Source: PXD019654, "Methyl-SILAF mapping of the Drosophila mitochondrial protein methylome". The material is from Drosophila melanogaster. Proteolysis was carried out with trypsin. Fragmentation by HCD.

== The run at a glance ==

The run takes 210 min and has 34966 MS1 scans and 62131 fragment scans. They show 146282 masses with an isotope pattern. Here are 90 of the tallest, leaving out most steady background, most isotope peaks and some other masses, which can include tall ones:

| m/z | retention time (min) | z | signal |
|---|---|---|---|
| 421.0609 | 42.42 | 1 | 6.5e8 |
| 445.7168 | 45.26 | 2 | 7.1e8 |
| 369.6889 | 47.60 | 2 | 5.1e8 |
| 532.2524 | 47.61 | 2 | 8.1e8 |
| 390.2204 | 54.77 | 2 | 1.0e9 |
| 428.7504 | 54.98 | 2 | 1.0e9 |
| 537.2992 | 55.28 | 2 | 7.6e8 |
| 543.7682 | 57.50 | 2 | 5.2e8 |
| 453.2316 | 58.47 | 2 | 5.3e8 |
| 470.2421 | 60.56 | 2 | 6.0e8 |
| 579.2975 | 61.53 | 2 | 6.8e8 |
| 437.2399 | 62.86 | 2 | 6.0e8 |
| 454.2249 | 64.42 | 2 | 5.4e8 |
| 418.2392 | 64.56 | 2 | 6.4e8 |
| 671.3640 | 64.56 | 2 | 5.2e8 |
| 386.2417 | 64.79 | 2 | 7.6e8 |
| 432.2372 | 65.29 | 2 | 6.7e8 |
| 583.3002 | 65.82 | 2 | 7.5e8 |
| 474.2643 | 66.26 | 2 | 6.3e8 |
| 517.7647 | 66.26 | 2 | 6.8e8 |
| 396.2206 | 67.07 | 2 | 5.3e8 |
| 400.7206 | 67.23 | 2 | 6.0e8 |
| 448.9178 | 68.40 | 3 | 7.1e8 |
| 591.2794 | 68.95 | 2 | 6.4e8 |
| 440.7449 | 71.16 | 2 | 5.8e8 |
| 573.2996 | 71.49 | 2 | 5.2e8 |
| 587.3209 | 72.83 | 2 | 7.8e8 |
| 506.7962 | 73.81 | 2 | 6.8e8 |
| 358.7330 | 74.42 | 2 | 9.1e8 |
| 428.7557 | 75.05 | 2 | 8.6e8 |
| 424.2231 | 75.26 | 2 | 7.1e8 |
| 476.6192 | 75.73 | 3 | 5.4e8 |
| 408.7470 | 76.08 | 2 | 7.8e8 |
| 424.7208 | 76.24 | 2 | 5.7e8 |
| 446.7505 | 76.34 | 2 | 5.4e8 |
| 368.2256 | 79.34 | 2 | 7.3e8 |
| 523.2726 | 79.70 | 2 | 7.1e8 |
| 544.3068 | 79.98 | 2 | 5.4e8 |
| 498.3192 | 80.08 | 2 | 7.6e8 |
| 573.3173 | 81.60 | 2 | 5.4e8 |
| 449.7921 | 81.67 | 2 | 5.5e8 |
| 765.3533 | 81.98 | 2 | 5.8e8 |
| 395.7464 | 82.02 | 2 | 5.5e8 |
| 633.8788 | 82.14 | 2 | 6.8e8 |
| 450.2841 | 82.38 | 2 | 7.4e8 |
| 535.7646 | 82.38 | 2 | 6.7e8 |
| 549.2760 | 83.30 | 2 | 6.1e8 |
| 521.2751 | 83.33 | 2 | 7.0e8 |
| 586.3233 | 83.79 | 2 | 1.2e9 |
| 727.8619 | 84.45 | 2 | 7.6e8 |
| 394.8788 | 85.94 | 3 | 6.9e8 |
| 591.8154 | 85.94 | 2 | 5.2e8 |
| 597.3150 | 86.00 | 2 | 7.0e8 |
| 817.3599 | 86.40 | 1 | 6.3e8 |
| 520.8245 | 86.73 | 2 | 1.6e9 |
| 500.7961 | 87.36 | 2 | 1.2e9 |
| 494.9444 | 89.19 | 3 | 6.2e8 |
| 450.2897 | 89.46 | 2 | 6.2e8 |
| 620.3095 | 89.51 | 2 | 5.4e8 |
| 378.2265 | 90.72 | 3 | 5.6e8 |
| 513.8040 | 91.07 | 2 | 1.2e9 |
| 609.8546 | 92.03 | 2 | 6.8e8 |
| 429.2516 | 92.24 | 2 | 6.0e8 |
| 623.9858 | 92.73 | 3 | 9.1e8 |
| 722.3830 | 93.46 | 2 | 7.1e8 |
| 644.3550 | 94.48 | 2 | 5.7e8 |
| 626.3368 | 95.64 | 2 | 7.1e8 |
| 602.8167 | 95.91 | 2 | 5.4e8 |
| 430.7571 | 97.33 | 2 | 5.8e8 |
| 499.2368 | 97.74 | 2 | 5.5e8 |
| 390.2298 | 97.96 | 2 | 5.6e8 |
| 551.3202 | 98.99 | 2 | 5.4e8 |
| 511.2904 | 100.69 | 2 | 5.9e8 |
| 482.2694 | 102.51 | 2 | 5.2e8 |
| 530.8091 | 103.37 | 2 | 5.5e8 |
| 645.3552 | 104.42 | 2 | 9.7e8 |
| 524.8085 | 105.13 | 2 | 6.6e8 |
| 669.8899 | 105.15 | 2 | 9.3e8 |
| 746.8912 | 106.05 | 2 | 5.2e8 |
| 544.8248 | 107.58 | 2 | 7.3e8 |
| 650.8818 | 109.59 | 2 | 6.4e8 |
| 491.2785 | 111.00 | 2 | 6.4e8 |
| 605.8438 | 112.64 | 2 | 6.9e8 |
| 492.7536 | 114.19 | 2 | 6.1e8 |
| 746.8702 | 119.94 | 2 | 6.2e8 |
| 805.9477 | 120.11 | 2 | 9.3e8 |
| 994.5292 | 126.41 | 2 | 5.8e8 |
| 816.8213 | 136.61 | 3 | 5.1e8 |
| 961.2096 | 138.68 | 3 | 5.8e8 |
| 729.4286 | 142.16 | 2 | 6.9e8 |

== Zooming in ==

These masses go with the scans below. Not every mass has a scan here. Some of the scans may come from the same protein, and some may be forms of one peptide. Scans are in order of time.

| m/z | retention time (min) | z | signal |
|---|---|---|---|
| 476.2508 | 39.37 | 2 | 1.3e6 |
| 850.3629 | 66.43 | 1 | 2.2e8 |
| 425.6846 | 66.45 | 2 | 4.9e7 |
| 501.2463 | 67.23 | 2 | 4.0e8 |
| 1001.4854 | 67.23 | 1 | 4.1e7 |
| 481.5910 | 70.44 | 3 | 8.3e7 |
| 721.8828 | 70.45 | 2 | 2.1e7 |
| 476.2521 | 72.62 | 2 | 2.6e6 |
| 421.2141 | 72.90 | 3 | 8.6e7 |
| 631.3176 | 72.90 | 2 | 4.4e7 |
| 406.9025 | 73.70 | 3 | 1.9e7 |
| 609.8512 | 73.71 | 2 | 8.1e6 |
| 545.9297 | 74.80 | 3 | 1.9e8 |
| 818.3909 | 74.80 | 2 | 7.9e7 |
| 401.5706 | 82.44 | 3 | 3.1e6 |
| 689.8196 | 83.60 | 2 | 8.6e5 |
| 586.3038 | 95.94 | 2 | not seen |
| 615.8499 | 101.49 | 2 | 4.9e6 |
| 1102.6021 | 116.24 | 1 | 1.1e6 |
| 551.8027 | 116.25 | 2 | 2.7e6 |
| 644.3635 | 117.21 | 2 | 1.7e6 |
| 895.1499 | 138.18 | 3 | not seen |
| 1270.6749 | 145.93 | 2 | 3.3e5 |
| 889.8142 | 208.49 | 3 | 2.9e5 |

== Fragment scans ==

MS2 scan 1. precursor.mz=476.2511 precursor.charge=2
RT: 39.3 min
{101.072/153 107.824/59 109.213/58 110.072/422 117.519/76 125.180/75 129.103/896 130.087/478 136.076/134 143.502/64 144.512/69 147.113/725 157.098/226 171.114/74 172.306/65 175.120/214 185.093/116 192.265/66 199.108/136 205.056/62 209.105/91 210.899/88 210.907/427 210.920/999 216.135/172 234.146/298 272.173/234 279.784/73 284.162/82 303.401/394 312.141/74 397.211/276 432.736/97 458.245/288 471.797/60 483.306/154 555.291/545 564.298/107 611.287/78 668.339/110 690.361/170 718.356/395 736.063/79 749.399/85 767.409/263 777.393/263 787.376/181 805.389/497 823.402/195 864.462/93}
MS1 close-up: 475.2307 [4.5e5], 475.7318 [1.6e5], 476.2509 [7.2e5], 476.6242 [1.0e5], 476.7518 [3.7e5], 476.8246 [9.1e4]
Matched peaks:
y1 +K: 147.11
y2 +S: 234.15
y3 +Y: 397.21
y5 +RD: 668.34
y6 +V: 767.41
y7 +P: 864.46
y7²⁺: 432.74
b2 +SP: 185.09
b3 +V: 284.16
b5 +RD: 555.29
b6 +Y: 718.36
b7 +S: 805.39
y1-H2O: 129.10
y1-NH3: 130.09
y2-H2O: 216.14
y6-H2O: 749.40
b7-H2O: 787.38
a2: 157.10
a6: 690.36
a7: 777.39
immonium Y: 136.08
Rank 1: SPVRDYSK, secure
Protein: GEO09626p1 (ND-MLRQ, Q8SYJ2)

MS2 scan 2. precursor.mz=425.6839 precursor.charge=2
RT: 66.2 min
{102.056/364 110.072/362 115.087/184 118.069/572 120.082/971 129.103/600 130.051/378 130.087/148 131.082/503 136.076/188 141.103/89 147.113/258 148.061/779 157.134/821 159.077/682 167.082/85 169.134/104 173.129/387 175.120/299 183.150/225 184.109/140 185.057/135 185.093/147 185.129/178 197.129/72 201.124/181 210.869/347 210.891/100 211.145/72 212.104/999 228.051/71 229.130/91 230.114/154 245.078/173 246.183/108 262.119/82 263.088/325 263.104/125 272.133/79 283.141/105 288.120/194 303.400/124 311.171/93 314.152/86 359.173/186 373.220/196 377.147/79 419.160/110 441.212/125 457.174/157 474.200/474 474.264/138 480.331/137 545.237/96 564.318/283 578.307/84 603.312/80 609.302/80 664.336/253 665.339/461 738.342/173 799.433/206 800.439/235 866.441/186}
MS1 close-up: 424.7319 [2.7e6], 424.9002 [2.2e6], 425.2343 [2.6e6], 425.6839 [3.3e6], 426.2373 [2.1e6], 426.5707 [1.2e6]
Matched peaks:
y1 +E: 148.06
y2 +D: 263.09
b2 +SA: 159.08
b3 +A: 230.11
b5 +PN: 441.21
y1-H2O: 130.05
y2-H2O: 245.08
b3-H2O: 212.10
a2: 131.08
internal APN: 283.14
internal PNF: 359.17
internal NFD: 377.15
internal PNFD: 474.20
immonium E: 102.06
immonium F: 120.08
Rank 1: SAAPNFDE, secure
Protein: GEO09626p1 (ND-MLRQ, Q8SYJ2)

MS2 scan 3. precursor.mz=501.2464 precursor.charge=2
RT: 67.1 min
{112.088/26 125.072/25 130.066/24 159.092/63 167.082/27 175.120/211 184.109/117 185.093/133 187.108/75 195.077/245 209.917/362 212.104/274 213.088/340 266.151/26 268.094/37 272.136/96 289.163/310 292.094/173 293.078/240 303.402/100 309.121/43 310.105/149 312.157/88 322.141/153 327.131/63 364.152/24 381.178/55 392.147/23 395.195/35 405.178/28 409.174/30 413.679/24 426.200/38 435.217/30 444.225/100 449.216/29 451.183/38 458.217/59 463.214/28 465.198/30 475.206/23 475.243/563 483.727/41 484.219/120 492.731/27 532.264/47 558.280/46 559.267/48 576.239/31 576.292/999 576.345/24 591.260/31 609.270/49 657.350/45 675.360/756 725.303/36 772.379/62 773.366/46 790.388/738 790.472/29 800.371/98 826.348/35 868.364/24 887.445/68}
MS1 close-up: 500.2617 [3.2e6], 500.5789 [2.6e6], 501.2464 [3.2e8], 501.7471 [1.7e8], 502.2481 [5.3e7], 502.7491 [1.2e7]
Matched peaks:
y1 +R: 175.12
y2 +N: 289.16
y3 +W: 475.24
y4 +T: 576.29
y5 +V: 675.36
y6 +D: 790.39
y7 +P: 887.45
y7²⁺: 444.23
b2 +NP: 212.10
b3 +D: 327.13
b4 +V: 426.20
y2-NH3: 272.14
y3-NH3: 458.22
y4-H2O: 558.28
y4-NH3: 559.27
y5-H2O: 657.35
y6-H2O: 772.38
y6-NH3: 773.37
y7-H2O²⁺: 435.22
b2-NH3: 195.08
b3-H2O: 309.12
b3-NH3: 310.11
b4-NH3: 409.17
a2: 184.11
parent-NH3²⁺: 492.73
internal PD-CO: 185.09
internal PD: 213.09
internal PDV: 312.16
immonium R-NH3: 112.09
immonium W: 159.09
Rank 1: NPDVTWNR, secure
Protein: GEO09626p1 (ND-MLRQ, Q8SYJ2)

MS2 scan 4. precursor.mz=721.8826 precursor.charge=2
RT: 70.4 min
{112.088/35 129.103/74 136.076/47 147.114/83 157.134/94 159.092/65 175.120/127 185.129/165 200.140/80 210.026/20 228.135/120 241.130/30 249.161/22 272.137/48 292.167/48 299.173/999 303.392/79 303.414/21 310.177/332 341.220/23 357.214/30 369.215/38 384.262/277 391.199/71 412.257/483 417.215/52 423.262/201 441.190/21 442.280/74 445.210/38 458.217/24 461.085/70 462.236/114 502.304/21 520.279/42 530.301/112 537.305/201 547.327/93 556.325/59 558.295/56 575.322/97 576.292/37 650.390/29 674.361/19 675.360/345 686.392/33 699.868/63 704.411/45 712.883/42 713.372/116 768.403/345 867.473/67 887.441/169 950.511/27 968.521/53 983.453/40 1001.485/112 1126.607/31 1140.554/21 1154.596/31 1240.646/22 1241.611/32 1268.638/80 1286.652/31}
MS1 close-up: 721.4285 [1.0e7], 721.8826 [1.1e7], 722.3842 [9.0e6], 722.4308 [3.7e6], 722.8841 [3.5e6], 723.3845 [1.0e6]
Relative to scan 3, the neutral mass is about 441.27 Da heavier. Shared peaks include that scan's y1, y4, y5 and y7. Shifted by that mass: that scan's b3 to 768.40 (b7 here), b4 to 867.47 (b8 here).
Matched peaks:
y1 +R: 175.12
y4 +TWN: 576.29
y5 +V: 675.36
y7 +PD: 887.44
y8 +N: 1001.49
b2 +LA: 185.13
b4 +TR: 442.28
b5 +N: 556.33
b7 +PD: 768.40
b8 +V: 867.47
b9 +T: 968.52
b10 +W: 1154.60
b11 +N: 1268.64
y2-NH3: 272.14
y3-NH3: 458.22
y9-NH3: 1140.55
y10-NH3: 1241.61
b9-H2O: 950.51
a2: 157.13
a10: 1126.61
a11: 1240.65
parent-H2O²⁺: 712.88
parent-NH3²⁺: 713.37
immonium R-NH3: 112.09
immonium W: 159.09
Rank 1: LATRNPDVTWNR, secure
Protein: GEO09626p1 (ND-MLRQ, Q8SYJ2)

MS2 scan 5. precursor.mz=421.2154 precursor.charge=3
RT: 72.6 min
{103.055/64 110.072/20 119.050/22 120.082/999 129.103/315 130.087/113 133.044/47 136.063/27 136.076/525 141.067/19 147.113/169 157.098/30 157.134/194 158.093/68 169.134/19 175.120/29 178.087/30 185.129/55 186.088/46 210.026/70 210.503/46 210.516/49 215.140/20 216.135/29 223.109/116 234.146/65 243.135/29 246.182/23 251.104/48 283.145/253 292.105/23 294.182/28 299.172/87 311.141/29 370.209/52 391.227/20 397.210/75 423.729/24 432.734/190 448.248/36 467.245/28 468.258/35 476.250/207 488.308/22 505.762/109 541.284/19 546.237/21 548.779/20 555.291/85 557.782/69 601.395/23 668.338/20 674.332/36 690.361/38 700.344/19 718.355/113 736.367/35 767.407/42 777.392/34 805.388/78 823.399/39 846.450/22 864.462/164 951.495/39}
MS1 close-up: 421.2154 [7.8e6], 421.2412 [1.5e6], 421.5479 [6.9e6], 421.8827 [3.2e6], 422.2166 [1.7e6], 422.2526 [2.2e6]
Compared with scan 1, the neutral mass is about 310.14 Da heavier. Recurring here: that scan's y1, y2, y3, y5, y6, y7 and y7²⁺.
Matched peaks:
y1 +K: 147.11
y2 +S: 234.15
y3 +Y: 397.21
y5 +RD: 668.34
y6 +V: 767.41
y7 +P: 864.46
y7²⁺: 432.73
y8 +S: 951.50
y8²⁺: 476.25
y9²⁺ +Y: 557.78
b2 +FY: 311.14
y1-H2O: 129.10
y1-NH3: 130.09
y2-H2O: 216.14
y7-H2O: 846.45
y7-H2O²⁺: 423.73
y8-H2O²⁺: 467.25
y9-H2O²⁺: 548.78
a2: 283.15
internal YS-CO: 223.11
internal YS: 251.10
internal PVRD: 468.26
internal PVRDYS: 718.36
immonium F: 120.08
immonium Y: 136.08
Rank 1: FYSPVRDYSK, secure
Protein: GEO09626p1 (ND-MLRQ, Q8SYJ2)

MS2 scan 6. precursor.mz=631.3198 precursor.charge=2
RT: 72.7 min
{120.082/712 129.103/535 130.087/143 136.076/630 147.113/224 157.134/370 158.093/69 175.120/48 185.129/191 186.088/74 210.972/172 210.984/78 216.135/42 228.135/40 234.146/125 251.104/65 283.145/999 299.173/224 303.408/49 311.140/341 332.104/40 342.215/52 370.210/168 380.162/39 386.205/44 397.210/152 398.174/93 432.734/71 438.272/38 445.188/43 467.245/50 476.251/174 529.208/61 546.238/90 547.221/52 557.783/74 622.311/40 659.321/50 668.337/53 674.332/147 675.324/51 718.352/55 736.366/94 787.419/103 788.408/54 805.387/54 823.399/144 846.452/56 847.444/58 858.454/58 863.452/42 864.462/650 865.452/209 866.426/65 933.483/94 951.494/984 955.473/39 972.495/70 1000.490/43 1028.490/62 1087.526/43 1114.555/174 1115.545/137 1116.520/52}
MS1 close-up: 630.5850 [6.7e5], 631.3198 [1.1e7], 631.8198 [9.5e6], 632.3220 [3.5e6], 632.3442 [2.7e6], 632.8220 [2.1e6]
The same neutral mass as scan 5, at another charge and at about the same time. Shared peaks include scan 5's y2, y3, y5, y7, y7²⁺, y8, y8²⁺ and y9²⁺.
Matched peaks:
y1 +K: 147.11
y2 +S: 234.15
y3 +Y: 397.21
y5 +RD: 668.34
y7 +PV: 864.46
y7²⁺: 432.73
y8 +S: 951.49
y8²⁺: 476.25
y9 +Y: 1114.56
y9²⁺: 557.78
b2 +FY: 311.14
b3 +S: 398.17
b8: 1028.49
y1-H2O: 129.10
y1-NH3: 130.09
y2-H2O: 216.14
y7-H2O: 846.45
y8-H2O: 933.48
y8-H2O²⁺: 467.25
b3-H2O: 380.16
a2: 283.15
a8: 1000.49
parent-H2O²⁺: 622.31
internal YS: 251.10
internal PVRDYS: 718.35
immonium F: 120.08
immonium Y: 136.08
Rank 1: FYSPVRDYSK, secure
Protein: GEO09626p1 (ND-MLRQ, Q8SYJ2)

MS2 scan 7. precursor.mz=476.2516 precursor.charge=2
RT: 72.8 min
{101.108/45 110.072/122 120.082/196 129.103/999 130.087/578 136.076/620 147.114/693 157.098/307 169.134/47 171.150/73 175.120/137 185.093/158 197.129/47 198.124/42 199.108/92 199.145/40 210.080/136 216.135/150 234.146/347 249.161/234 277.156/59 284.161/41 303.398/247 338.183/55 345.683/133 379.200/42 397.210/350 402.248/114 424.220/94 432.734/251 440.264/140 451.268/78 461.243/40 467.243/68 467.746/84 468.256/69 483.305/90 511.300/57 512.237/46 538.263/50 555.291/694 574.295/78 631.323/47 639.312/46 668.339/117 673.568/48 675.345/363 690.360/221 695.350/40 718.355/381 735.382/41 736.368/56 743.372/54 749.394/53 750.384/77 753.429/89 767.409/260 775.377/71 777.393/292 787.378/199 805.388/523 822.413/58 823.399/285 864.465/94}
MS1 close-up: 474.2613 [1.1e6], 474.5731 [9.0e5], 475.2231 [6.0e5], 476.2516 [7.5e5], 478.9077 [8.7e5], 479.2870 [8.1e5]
The same precursor as scan 1, but 33 min later. The peaks in common include that scan's b7, y1, y2, y3, y5, y6, y7 and y7²⁺.
Matched peaks:
y1 +K: 147.11
y2 +S: 234.15
y3 +Y: 397.21
y4 +D: 512.24
y5 +R: 668.34
y6 +V: 767.41
y7 +P: 864.47
y7²⁺: 432.73
b2 +SP: 185.09
b3 +V: 284.16
b4 +R: 440.26
b5 +D: 555.29
b6 +Y: 718.36
b7 +S: 805.39
y1-H2O: 129.10
y1-NH3: 130.09
y2-H2O: 216.14
y3-H2O: 379.20
y6-H2O: 749.39
y6-NH3: 750.38
y7-NH3²⁺: 424.22
b5-NH3: 538.26
b7-H2O: 787.38
a2: 157.10
a6: 690.36
a7: 777.39
parent-H2O²⁺: 467.24
internal PV-CO: 169.13
internal PV: 197.13
internal PVRD: 468.26
internal PVRDY: 631.32
immonium K: 101.11
immonium Y: 136.08
Rank 1: SPVRDYSK, secure
Protein: GEO09626p1 (ND-MLRQ, Q8SYJ2)

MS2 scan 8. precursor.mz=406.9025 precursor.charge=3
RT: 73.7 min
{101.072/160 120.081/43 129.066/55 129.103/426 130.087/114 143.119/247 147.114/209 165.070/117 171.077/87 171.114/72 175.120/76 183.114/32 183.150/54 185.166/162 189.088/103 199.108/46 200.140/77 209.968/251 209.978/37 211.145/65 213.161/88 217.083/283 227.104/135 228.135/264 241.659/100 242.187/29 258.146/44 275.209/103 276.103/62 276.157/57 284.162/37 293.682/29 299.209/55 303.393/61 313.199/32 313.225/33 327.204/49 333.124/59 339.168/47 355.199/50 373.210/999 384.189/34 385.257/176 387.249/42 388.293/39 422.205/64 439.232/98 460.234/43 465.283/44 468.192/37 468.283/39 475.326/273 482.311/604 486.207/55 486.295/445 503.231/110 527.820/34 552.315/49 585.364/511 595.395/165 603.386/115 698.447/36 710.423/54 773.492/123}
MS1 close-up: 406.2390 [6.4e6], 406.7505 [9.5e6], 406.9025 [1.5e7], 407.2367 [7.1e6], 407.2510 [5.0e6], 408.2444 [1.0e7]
Matched peaks:
y1 +K: 147.11
y2 +K: 275.21
y3 +L: 388.29
y4 +S: 475.33
y5 +Q: 603.39
y7 +GL: 773.49
y7²⁺: 387.25
b2 +M(ox)Q: 276.10
b3 +G: 333.12
b5 +LG: 503.23
y1-H2O: 129.10
y1-NH3: 130.09
y5-NH3²⁺: 293.68
y10-NH3²⁺: 527.82
b5-CH4SO: 439.23
b5-NH3: 486.21
b6-CH4SO: 552.32
immonium Q: 101.07
Rank 1: M(ox)QGLGLQSLKK, secure
Protein: GEO09626p1 (ND-MLRQ, Q8SYJ2)
Likely co-fragmented peptide: GGIVLPEK [z=2] - b3 228.14, y2 276.16, b4 327.20, y3 373.21, y4 486.30, y5 585.36, y6 698.45

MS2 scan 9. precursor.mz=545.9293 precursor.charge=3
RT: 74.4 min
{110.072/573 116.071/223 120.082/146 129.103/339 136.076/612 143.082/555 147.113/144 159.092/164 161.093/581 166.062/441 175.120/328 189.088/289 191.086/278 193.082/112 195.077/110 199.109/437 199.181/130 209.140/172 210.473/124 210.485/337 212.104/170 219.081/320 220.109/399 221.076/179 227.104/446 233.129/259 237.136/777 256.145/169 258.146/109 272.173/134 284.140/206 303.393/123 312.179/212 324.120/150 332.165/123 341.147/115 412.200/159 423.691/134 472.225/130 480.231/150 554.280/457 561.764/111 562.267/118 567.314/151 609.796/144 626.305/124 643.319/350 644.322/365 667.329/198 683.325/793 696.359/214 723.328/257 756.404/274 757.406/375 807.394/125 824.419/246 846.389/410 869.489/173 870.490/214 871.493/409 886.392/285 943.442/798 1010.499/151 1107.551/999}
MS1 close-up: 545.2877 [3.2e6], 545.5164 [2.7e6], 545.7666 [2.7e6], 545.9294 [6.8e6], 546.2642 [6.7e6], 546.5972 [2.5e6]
Matched peaks:
y1 +K: 147.11
y4 +YKE: 567.31
y5 +E: 696.36
y6 +Q: 824.42
y7 +W: 1010.50
y8 +P: 1107.55
y8²⁺: 554.28
y10²⁺ +PE: 667.33
b2 +TS: 189.09
y1-H2O: 129.10
y2-H2O: 258.15
y6-NH3: 807.39
y9-H2O²⁺: 609.80
a2: 161.09
internal NPE: 341.15
internal PWQ: 412.20
immonium Y: 136.08
immonium W: 159.09
Rank 1: TSNPEPWQEYKEK, secure
Protein: GEO09626p1 (ND-MLRQ, Q8SYJ2)

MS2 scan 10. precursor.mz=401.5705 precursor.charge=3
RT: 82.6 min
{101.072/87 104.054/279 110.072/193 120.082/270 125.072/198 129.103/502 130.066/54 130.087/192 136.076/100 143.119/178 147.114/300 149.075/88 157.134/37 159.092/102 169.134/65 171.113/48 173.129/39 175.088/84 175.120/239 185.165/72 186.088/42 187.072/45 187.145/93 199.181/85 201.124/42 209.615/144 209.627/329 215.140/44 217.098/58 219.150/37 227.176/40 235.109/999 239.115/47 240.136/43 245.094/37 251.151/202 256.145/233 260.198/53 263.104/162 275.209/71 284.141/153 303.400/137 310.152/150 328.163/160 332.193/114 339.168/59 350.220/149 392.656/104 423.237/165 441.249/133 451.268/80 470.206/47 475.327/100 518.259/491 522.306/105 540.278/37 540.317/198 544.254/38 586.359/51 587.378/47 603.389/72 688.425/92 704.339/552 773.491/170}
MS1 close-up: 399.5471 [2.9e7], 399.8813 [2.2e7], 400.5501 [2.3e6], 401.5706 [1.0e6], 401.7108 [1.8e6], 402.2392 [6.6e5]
Relative to scan 8, this peptide measures about 16.00 Da lighter. Shared peaks include that scan's y1, y2, y4, y5 and y7.
Matched peaks:
y1 +K: 147.11
y2 +K: 275.21
y4 +SL: 475.33
y5 +Q: 603.39
y7 +GL: 773.49
y1-H2O: 129.10
y1-NH3: 130.09
y5-NH3: 586.36
b5-NH3: 470.21
immonium Q: 101.07
immonium M: 104.05
Rank 1: MQGLGLQSLKK, secure
Protein: GEO09626p1 (ND-MLRQ, Q8SYJ2)

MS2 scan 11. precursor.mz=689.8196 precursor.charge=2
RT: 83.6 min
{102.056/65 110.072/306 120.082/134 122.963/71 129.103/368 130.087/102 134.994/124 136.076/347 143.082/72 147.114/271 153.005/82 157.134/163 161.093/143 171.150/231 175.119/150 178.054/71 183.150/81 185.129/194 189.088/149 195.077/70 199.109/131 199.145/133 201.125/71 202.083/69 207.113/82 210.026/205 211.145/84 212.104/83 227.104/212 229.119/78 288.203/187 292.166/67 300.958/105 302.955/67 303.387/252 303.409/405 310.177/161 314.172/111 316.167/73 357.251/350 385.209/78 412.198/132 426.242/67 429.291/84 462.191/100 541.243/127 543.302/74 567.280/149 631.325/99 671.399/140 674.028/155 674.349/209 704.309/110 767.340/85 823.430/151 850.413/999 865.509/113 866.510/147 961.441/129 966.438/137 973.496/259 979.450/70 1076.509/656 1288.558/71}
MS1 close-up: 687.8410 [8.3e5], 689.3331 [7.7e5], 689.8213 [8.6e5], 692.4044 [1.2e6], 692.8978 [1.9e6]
Against scan 9, this peptide measures about 257.14 Da lighter. Recurring here: scan 9's b2 and y1. Shifted by that mass: that scan's y4 to 310.18 (y2 here), y6 to 567.28 (y4 here), y8 to 850.41 (y6 here).
Matched peaks:
y1 +K: 147.11
y2 +Y: 310.18
y4 +QE: 567.28
y6 +PW: 850.41
y7 +E: 979.45
y8 +P: 1076.51
b2 +TS: 189.09
y1-H2O: 129.10
y1-NH3: 130.09
y2-H2O: 292.17
y7-H2O: 961.44
a2: 161.09
internal PWQ: 412.20
internal EPWQ: 541.24
internal PWQEY: 704.31
internal PEPWQE: 767.34
immonium E: 102.06
immonium Y: 136.08
Rank 1: TSNPEPWQEYK, secure
Protein: GEO09626p1 (ND-MLRQ, Q8SYJ2)

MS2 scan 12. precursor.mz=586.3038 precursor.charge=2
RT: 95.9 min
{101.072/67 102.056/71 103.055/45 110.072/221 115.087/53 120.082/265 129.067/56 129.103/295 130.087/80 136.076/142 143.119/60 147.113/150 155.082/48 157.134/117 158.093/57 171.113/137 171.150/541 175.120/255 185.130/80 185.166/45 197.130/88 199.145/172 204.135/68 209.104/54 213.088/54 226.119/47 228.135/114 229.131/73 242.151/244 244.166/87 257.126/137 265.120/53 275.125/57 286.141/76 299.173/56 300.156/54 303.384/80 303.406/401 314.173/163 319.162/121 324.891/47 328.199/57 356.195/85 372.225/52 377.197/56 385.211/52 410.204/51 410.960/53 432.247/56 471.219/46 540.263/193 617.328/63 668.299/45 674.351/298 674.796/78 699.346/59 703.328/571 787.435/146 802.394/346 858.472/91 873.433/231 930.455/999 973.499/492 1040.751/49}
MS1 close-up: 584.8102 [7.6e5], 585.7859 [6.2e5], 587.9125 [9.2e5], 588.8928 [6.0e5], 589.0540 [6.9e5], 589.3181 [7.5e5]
Matched peaks:
y1 +R: 175.12
y3 +MA: 377.20
y4 +Y: 540.26
y5 +Y: 703.33
y6 +V: 802.39
y7 +A: 873.43
y8 +G: 930.46
b2 +GA: 129.07
b3 +I: 242.15
b4 +G: 299.17
y1-NH3: 158.09
y2-NH3: 229.13
a2: 101.07
internal GAV: 228.14
immonium Y: 136.08
Rank 1: GAIGAVYYMAR, secure
Protein: GEO09626p1 (ND-MLRQ, Q8SYJ2)

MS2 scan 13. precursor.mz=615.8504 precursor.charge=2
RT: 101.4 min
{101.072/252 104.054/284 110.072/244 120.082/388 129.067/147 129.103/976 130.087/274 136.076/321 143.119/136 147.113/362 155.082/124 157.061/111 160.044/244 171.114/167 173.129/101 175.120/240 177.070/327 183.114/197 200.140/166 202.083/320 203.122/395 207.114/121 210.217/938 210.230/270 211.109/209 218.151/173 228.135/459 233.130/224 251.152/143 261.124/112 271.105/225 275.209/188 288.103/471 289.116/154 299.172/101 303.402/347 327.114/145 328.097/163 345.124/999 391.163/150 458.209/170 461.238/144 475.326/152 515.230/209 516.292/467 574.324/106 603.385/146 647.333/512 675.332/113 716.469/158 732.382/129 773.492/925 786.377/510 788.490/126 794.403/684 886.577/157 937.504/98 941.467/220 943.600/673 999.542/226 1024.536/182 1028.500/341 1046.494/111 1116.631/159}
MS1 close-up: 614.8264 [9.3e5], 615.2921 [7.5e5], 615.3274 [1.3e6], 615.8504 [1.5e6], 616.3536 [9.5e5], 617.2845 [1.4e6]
Against scan 10, this peptide measures about 28.00 Da heavier. Recurring here: that scan's y1, y2, y4, y5 and y7.
Matched peaks:
y1 +K: 147.11
y2 +K: 275.21
y4 +SL: 475.33
y5 +Q: 603.39
y6 +L: 716.47
y7 +G: 773.49
y8 +L: 886.58
y9 +G: 943.60
b1 +(fo)-M: 160.04
b2 +Q: 288.10
b3 +G: 345.12
b4 +L: 458.21
b5 +G: 515.23
y1-H2O: 129.10
y1-NH3: 130.09
b3-H2O: 327.11
b3-NH3: 328.10
internal GLG: 228.14
internal QGL: 299.17
immonium Q: 101.07
immonium M: 104.05
Rank 1: (fo)-MQGLGLQSLKK, probable
Protein: GEO09626p1 (ND-MLRQ, Q8SYJ2)

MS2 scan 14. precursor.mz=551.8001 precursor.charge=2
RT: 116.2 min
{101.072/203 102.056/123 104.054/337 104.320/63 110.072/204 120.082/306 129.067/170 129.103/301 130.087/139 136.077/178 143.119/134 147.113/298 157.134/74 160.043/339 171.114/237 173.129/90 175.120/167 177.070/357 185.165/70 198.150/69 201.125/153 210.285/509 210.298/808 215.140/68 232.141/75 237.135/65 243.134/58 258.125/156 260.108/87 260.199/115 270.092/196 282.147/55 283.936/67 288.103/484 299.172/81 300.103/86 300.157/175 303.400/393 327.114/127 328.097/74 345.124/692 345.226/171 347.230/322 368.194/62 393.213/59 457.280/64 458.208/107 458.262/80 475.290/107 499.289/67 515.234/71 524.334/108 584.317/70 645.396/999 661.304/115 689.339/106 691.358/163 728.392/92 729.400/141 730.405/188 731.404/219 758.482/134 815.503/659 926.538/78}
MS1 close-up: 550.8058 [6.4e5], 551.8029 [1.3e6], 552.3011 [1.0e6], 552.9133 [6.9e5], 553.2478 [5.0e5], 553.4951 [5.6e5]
Relative to scan 13, this peptide measures about 128.10 Da lighter. Shared peaks include that scan's b1, b2, b3, b4, b5 and y1. Shifted by that mass: that scan's y4 to 347.23 (y3 here), y5 to 475.29 (y4 here), y7 to 645.40 (y6 here), y8 to 758.48 (y7 here), y9 to 815.50 (y8 here).
Matched peaks:
y1 +K: 147.11
y2 +L: 260.20
y3 +S: 347.23
y4 +Q: 475.29
y6 +GL: 645.40
y7 +L: 758.48
y8 +G: 815.50
b1 +(fo)-M: 160.04
b2 +Q: 288.10
b3 +G: 345.12
b4 +L: 458.21
b5 +G: 515.23
y1-H2O: 129.10
y1-NH3: 130.09
y4-H2O: 457.28
y4-NH3: 458.26
y9-NH3: 926.54
b2-H2O: 270.09
b3-H2O: 327.11
b3-NH3: 328.10
a2: 260.11
internal GL-CO: 143.12
internal GL: 171.11
internal SL-CO: 173.13
internal SL: 201.13
internal QGL: 299.17
immonium Q: 101.07
immonium M: 104.05
Rank 1: (fo)-MQGLGLQSLK, probable
Protein: GEO09626p1 (ND-MLRQ, Q8SYJ2)

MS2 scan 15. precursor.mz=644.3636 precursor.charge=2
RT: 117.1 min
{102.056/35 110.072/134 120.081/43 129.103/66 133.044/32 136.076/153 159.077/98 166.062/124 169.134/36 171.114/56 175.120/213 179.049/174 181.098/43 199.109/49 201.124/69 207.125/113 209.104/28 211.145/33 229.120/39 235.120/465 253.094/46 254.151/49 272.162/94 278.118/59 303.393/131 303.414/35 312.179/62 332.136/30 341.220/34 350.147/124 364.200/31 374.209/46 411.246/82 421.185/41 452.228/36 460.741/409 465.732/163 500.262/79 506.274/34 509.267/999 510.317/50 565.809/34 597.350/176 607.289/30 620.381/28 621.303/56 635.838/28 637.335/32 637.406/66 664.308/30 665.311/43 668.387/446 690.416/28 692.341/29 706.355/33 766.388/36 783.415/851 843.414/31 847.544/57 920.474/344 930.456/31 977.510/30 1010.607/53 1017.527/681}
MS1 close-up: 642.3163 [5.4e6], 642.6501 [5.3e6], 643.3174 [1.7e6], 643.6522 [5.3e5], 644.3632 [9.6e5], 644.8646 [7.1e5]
Matched peaks:
y1 +C(cam): 179.05
y2 +V: 278.12
b6: 637.41
b8 +PL: 847.54
b9 +Y: 1010.61
b5-NH3²⁺: 254.15
b6-NH3: 620.38
immonium C(cam): 133.04
immonium Y: 136.08
Rank 1: KNPALIPLYVC(cam), uncertain
Protein: GEO09626p1 (ND-MLRQ, Q8SYJ2), if the peptide is right

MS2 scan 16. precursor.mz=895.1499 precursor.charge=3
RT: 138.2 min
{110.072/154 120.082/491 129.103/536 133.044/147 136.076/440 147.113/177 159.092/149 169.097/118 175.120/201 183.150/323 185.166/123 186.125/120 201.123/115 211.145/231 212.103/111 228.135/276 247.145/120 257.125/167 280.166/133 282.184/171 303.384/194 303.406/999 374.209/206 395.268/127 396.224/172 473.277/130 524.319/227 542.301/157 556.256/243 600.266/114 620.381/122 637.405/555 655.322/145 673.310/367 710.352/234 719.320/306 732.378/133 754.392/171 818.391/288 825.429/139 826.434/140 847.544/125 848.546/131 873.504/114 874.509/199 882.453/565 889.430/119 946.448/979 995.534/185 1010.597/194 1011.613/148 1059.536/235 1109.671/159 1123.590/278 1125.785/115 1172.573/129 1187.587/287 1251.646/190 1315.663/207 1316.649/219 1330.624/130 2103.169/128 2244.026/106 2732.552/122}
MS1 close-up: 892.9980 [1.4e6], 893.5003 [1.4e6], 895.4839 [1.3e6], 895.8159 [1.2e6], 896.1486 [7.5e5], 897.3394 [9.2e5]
Matched peaks:
y1 +R: 175.12
y4 +YM(ox)A: 556.26
y5 +Y: 719.32
y6 +V: 818.39
y7 +A: 889.43
y8 +G: 946.45
y9 +I: 1059.54
y11 +GA: 1187.59
y13 +GA: 1315.66
b5: 524.32
b6 +I: 637.41
b8 +PL: 847.54
b9 +Y: 1010.60
b10 +V: 1109.67
y5-CH4SO: 655.32
y6-CH4SO: 754.39
y7-CH4SO: 825.43
y8-CH4SO: 882.45
y9-CH4SO: 995.53
y11-CH4SO: 1123.59
y13-CH4SO: 1251.65
b6-NH3: 620.38
internal VGA: 228.14
internal GAGA: 257.13
internal PAL: 282.18
internal PLY: 374.21
internal PALI: 395.27
internal NPAL: 396.22
internal PLYV: 473.28
internal PLYVC(cam)V: 732.38
immonium C(cam): 133.04
immonium Y: 136.08
y7-CH4SO isotope: 826.43
b8 isotope: 848.55
Rank 1: KNPALIPLYVC(cam)VGAGAIGAVYYM(ox)AR, secure
Protein: GEO09626p1 (ND-MLRQ, Q8SYJ2)

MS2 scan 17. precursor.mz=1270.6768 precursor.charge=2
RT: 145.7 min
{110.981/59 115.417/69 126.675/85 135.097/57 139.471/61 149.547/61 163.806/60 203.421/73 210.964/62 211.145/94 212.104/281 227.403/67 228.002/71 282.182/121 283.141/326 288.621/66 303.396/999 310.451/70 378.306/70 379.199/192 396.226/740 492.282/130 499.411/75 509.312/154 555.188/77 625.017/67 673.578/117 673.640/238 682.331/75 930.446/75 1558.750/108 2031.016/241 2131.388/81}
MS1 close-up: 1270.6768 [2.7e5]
Matched peaks:
y8: 930.45
y15: 1558.75
y19: 2031.02
b2 +NP: 212.10
b3 +A: 283.14
b4 +L: 396.23
b5 +I: 509.31
b4-NH3: 379.20
b5-NH3: 492.28
internal IP: 211.15
internal PAL: 282.18
Rank 1: NPALIPLYVC(cam)VGAGAIGAVYYMAR via the M+1 peak, probable
Protein: GEO09626p1 (ND-MLRQ, Q8SYJ2)

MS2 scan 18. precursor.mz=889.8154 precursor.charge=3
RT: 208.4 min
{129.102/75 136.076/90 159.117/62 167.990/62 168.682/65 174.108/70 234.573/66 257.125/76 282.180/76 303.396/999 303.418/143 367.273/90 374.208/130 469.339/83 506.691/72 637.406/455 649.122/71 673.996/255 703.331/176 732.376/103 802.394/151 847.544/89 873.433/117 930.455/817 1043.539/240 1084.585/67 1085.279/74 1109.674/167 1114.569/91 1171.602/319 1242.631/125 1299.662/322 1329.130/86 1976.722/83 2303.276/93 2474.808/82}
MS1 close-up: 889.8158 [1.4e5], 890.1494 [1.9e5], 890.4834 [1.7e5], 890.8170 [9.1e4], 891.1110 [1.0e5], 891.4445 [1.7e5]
Relative to scan 16, this peptide measures about 16.00 Da lighter. The peaks in common include that scan's b6, b8 and b10. Shifted by that mass: that scan's y5 to 703.33, y6 to 802.39, y7 to 873.43, y8 to 930.46, y9 to 1043.54.
Matched peaks:
y5: 703.33
y6 +V: 802.39
y7 +A: 873.43
y8 +G: 930.46
y9 +I: 1043.54
y10 +A: 1114.57
y11 +G: 1171.60
y12 +A: 1242.63
y13 +G: 1299.66
b6: 637.41
b8 +PL: 847.54
b10 +YV: 1109.67
internal GAGA: 257.13
internal PAL: 282.18
internal PLY: 374.21
internal PLYVC(cam)V: 732.38
immonium Y: 136.08
Rank 1: KNPALIPLYVC(cam)VGAGAIGAVYYMAR, secure
Protein: GEO09626p1 (ND-MLRQ, Q8SYJ2)

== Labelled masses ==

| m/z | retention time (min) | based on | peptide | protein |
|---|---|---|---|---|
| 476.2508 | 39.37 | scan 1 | SPVRDYSK | ND-MLRQ |
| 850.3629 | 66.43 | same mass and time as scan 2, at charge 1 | SAAPNFDE | ND-MLRQ |
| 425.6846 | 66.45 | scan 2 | SAAPNFDE | ND-MLRQ |
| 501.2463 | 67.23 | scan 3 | NPDVTWNR | ND-MLRQ |
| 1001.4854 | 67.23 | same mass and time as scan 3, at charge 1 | NPDVTWNR | ND-MLRQ |
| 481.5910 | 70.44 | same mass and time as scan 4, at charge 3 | LATRNPDVTWNR | ND-MLRQ |
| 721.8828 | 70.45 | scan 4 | LATRNPDVTWNR | ND-MLRQ |
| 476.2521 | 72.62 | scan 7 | SPVRDYSK | ND-MLRQ |
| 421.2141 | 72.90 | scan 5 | FYSPVRDYSK | ND-MLRQ |
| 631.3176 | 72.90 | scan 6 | FYSPVRDYSK | ND-MLRQ |
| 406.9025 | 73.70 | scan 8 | M(ox)QGLGLQSLKK | ND-MLRQ |
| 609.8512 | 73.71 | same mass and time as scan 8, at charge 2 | M(ox)QGLGLQSLKK | ND-MLRQ |
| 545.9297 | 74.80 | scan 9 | TSNPEPWQEYKEK | ND-MLRQ |
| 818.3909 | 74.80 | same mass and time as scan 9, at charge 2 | TSNPEPWQEYKEK | ND-MLRQ |
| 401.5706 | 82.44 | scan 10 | MQGLGLQSLKK | ND-MLRQ |
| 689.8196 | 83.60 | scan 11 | TSNPEPWQEYK | ND-MLRQ |
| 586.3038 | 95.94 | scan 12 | GAIGAVYYMAR | ND-MLRQ |
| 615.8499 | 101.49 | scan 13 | (fo)-MQGLGLQSLKK | ND-MLRQ |
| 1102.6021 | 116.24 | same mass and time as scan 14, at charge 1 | (fo)-MQGLGLQSLK | ND-MLRQ |
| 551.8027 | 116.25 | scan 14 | (fo)-MQGLGLQSLK | ND-MLRQ |
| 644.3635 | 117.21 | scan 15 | KNPALIPLYVC(cam) (only a guess) | ND-MLRQ, if the peptide is right |
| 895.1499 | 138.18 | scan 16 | KNPALIPLYVC(cam)VGAGAIGAVYYM(ox)AR | ND-MLRQ |
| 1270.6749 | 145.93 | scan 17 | NPALIPLYVC(cam)VGAGAIGAVYYMAR via the M+1 peak | ND-MLRQ |
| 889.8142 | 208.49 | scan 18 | KNPALIPLYVC(cam)VGAGAIGAVYYMAR | ND-MLRQ |

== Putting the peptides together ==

- Scans 1, 2, 3, 4, 5, 6, 7, 8, 9, 10, 11, 12, 13, 14, 16, 17 and 18: 12 peptides of GEO09626p1 (ND-MLRQ, Q8SYJ2). These scans cover residues 1-60, 64-73 and 76-83 of its 83 residues. Scan 15 may belong here too.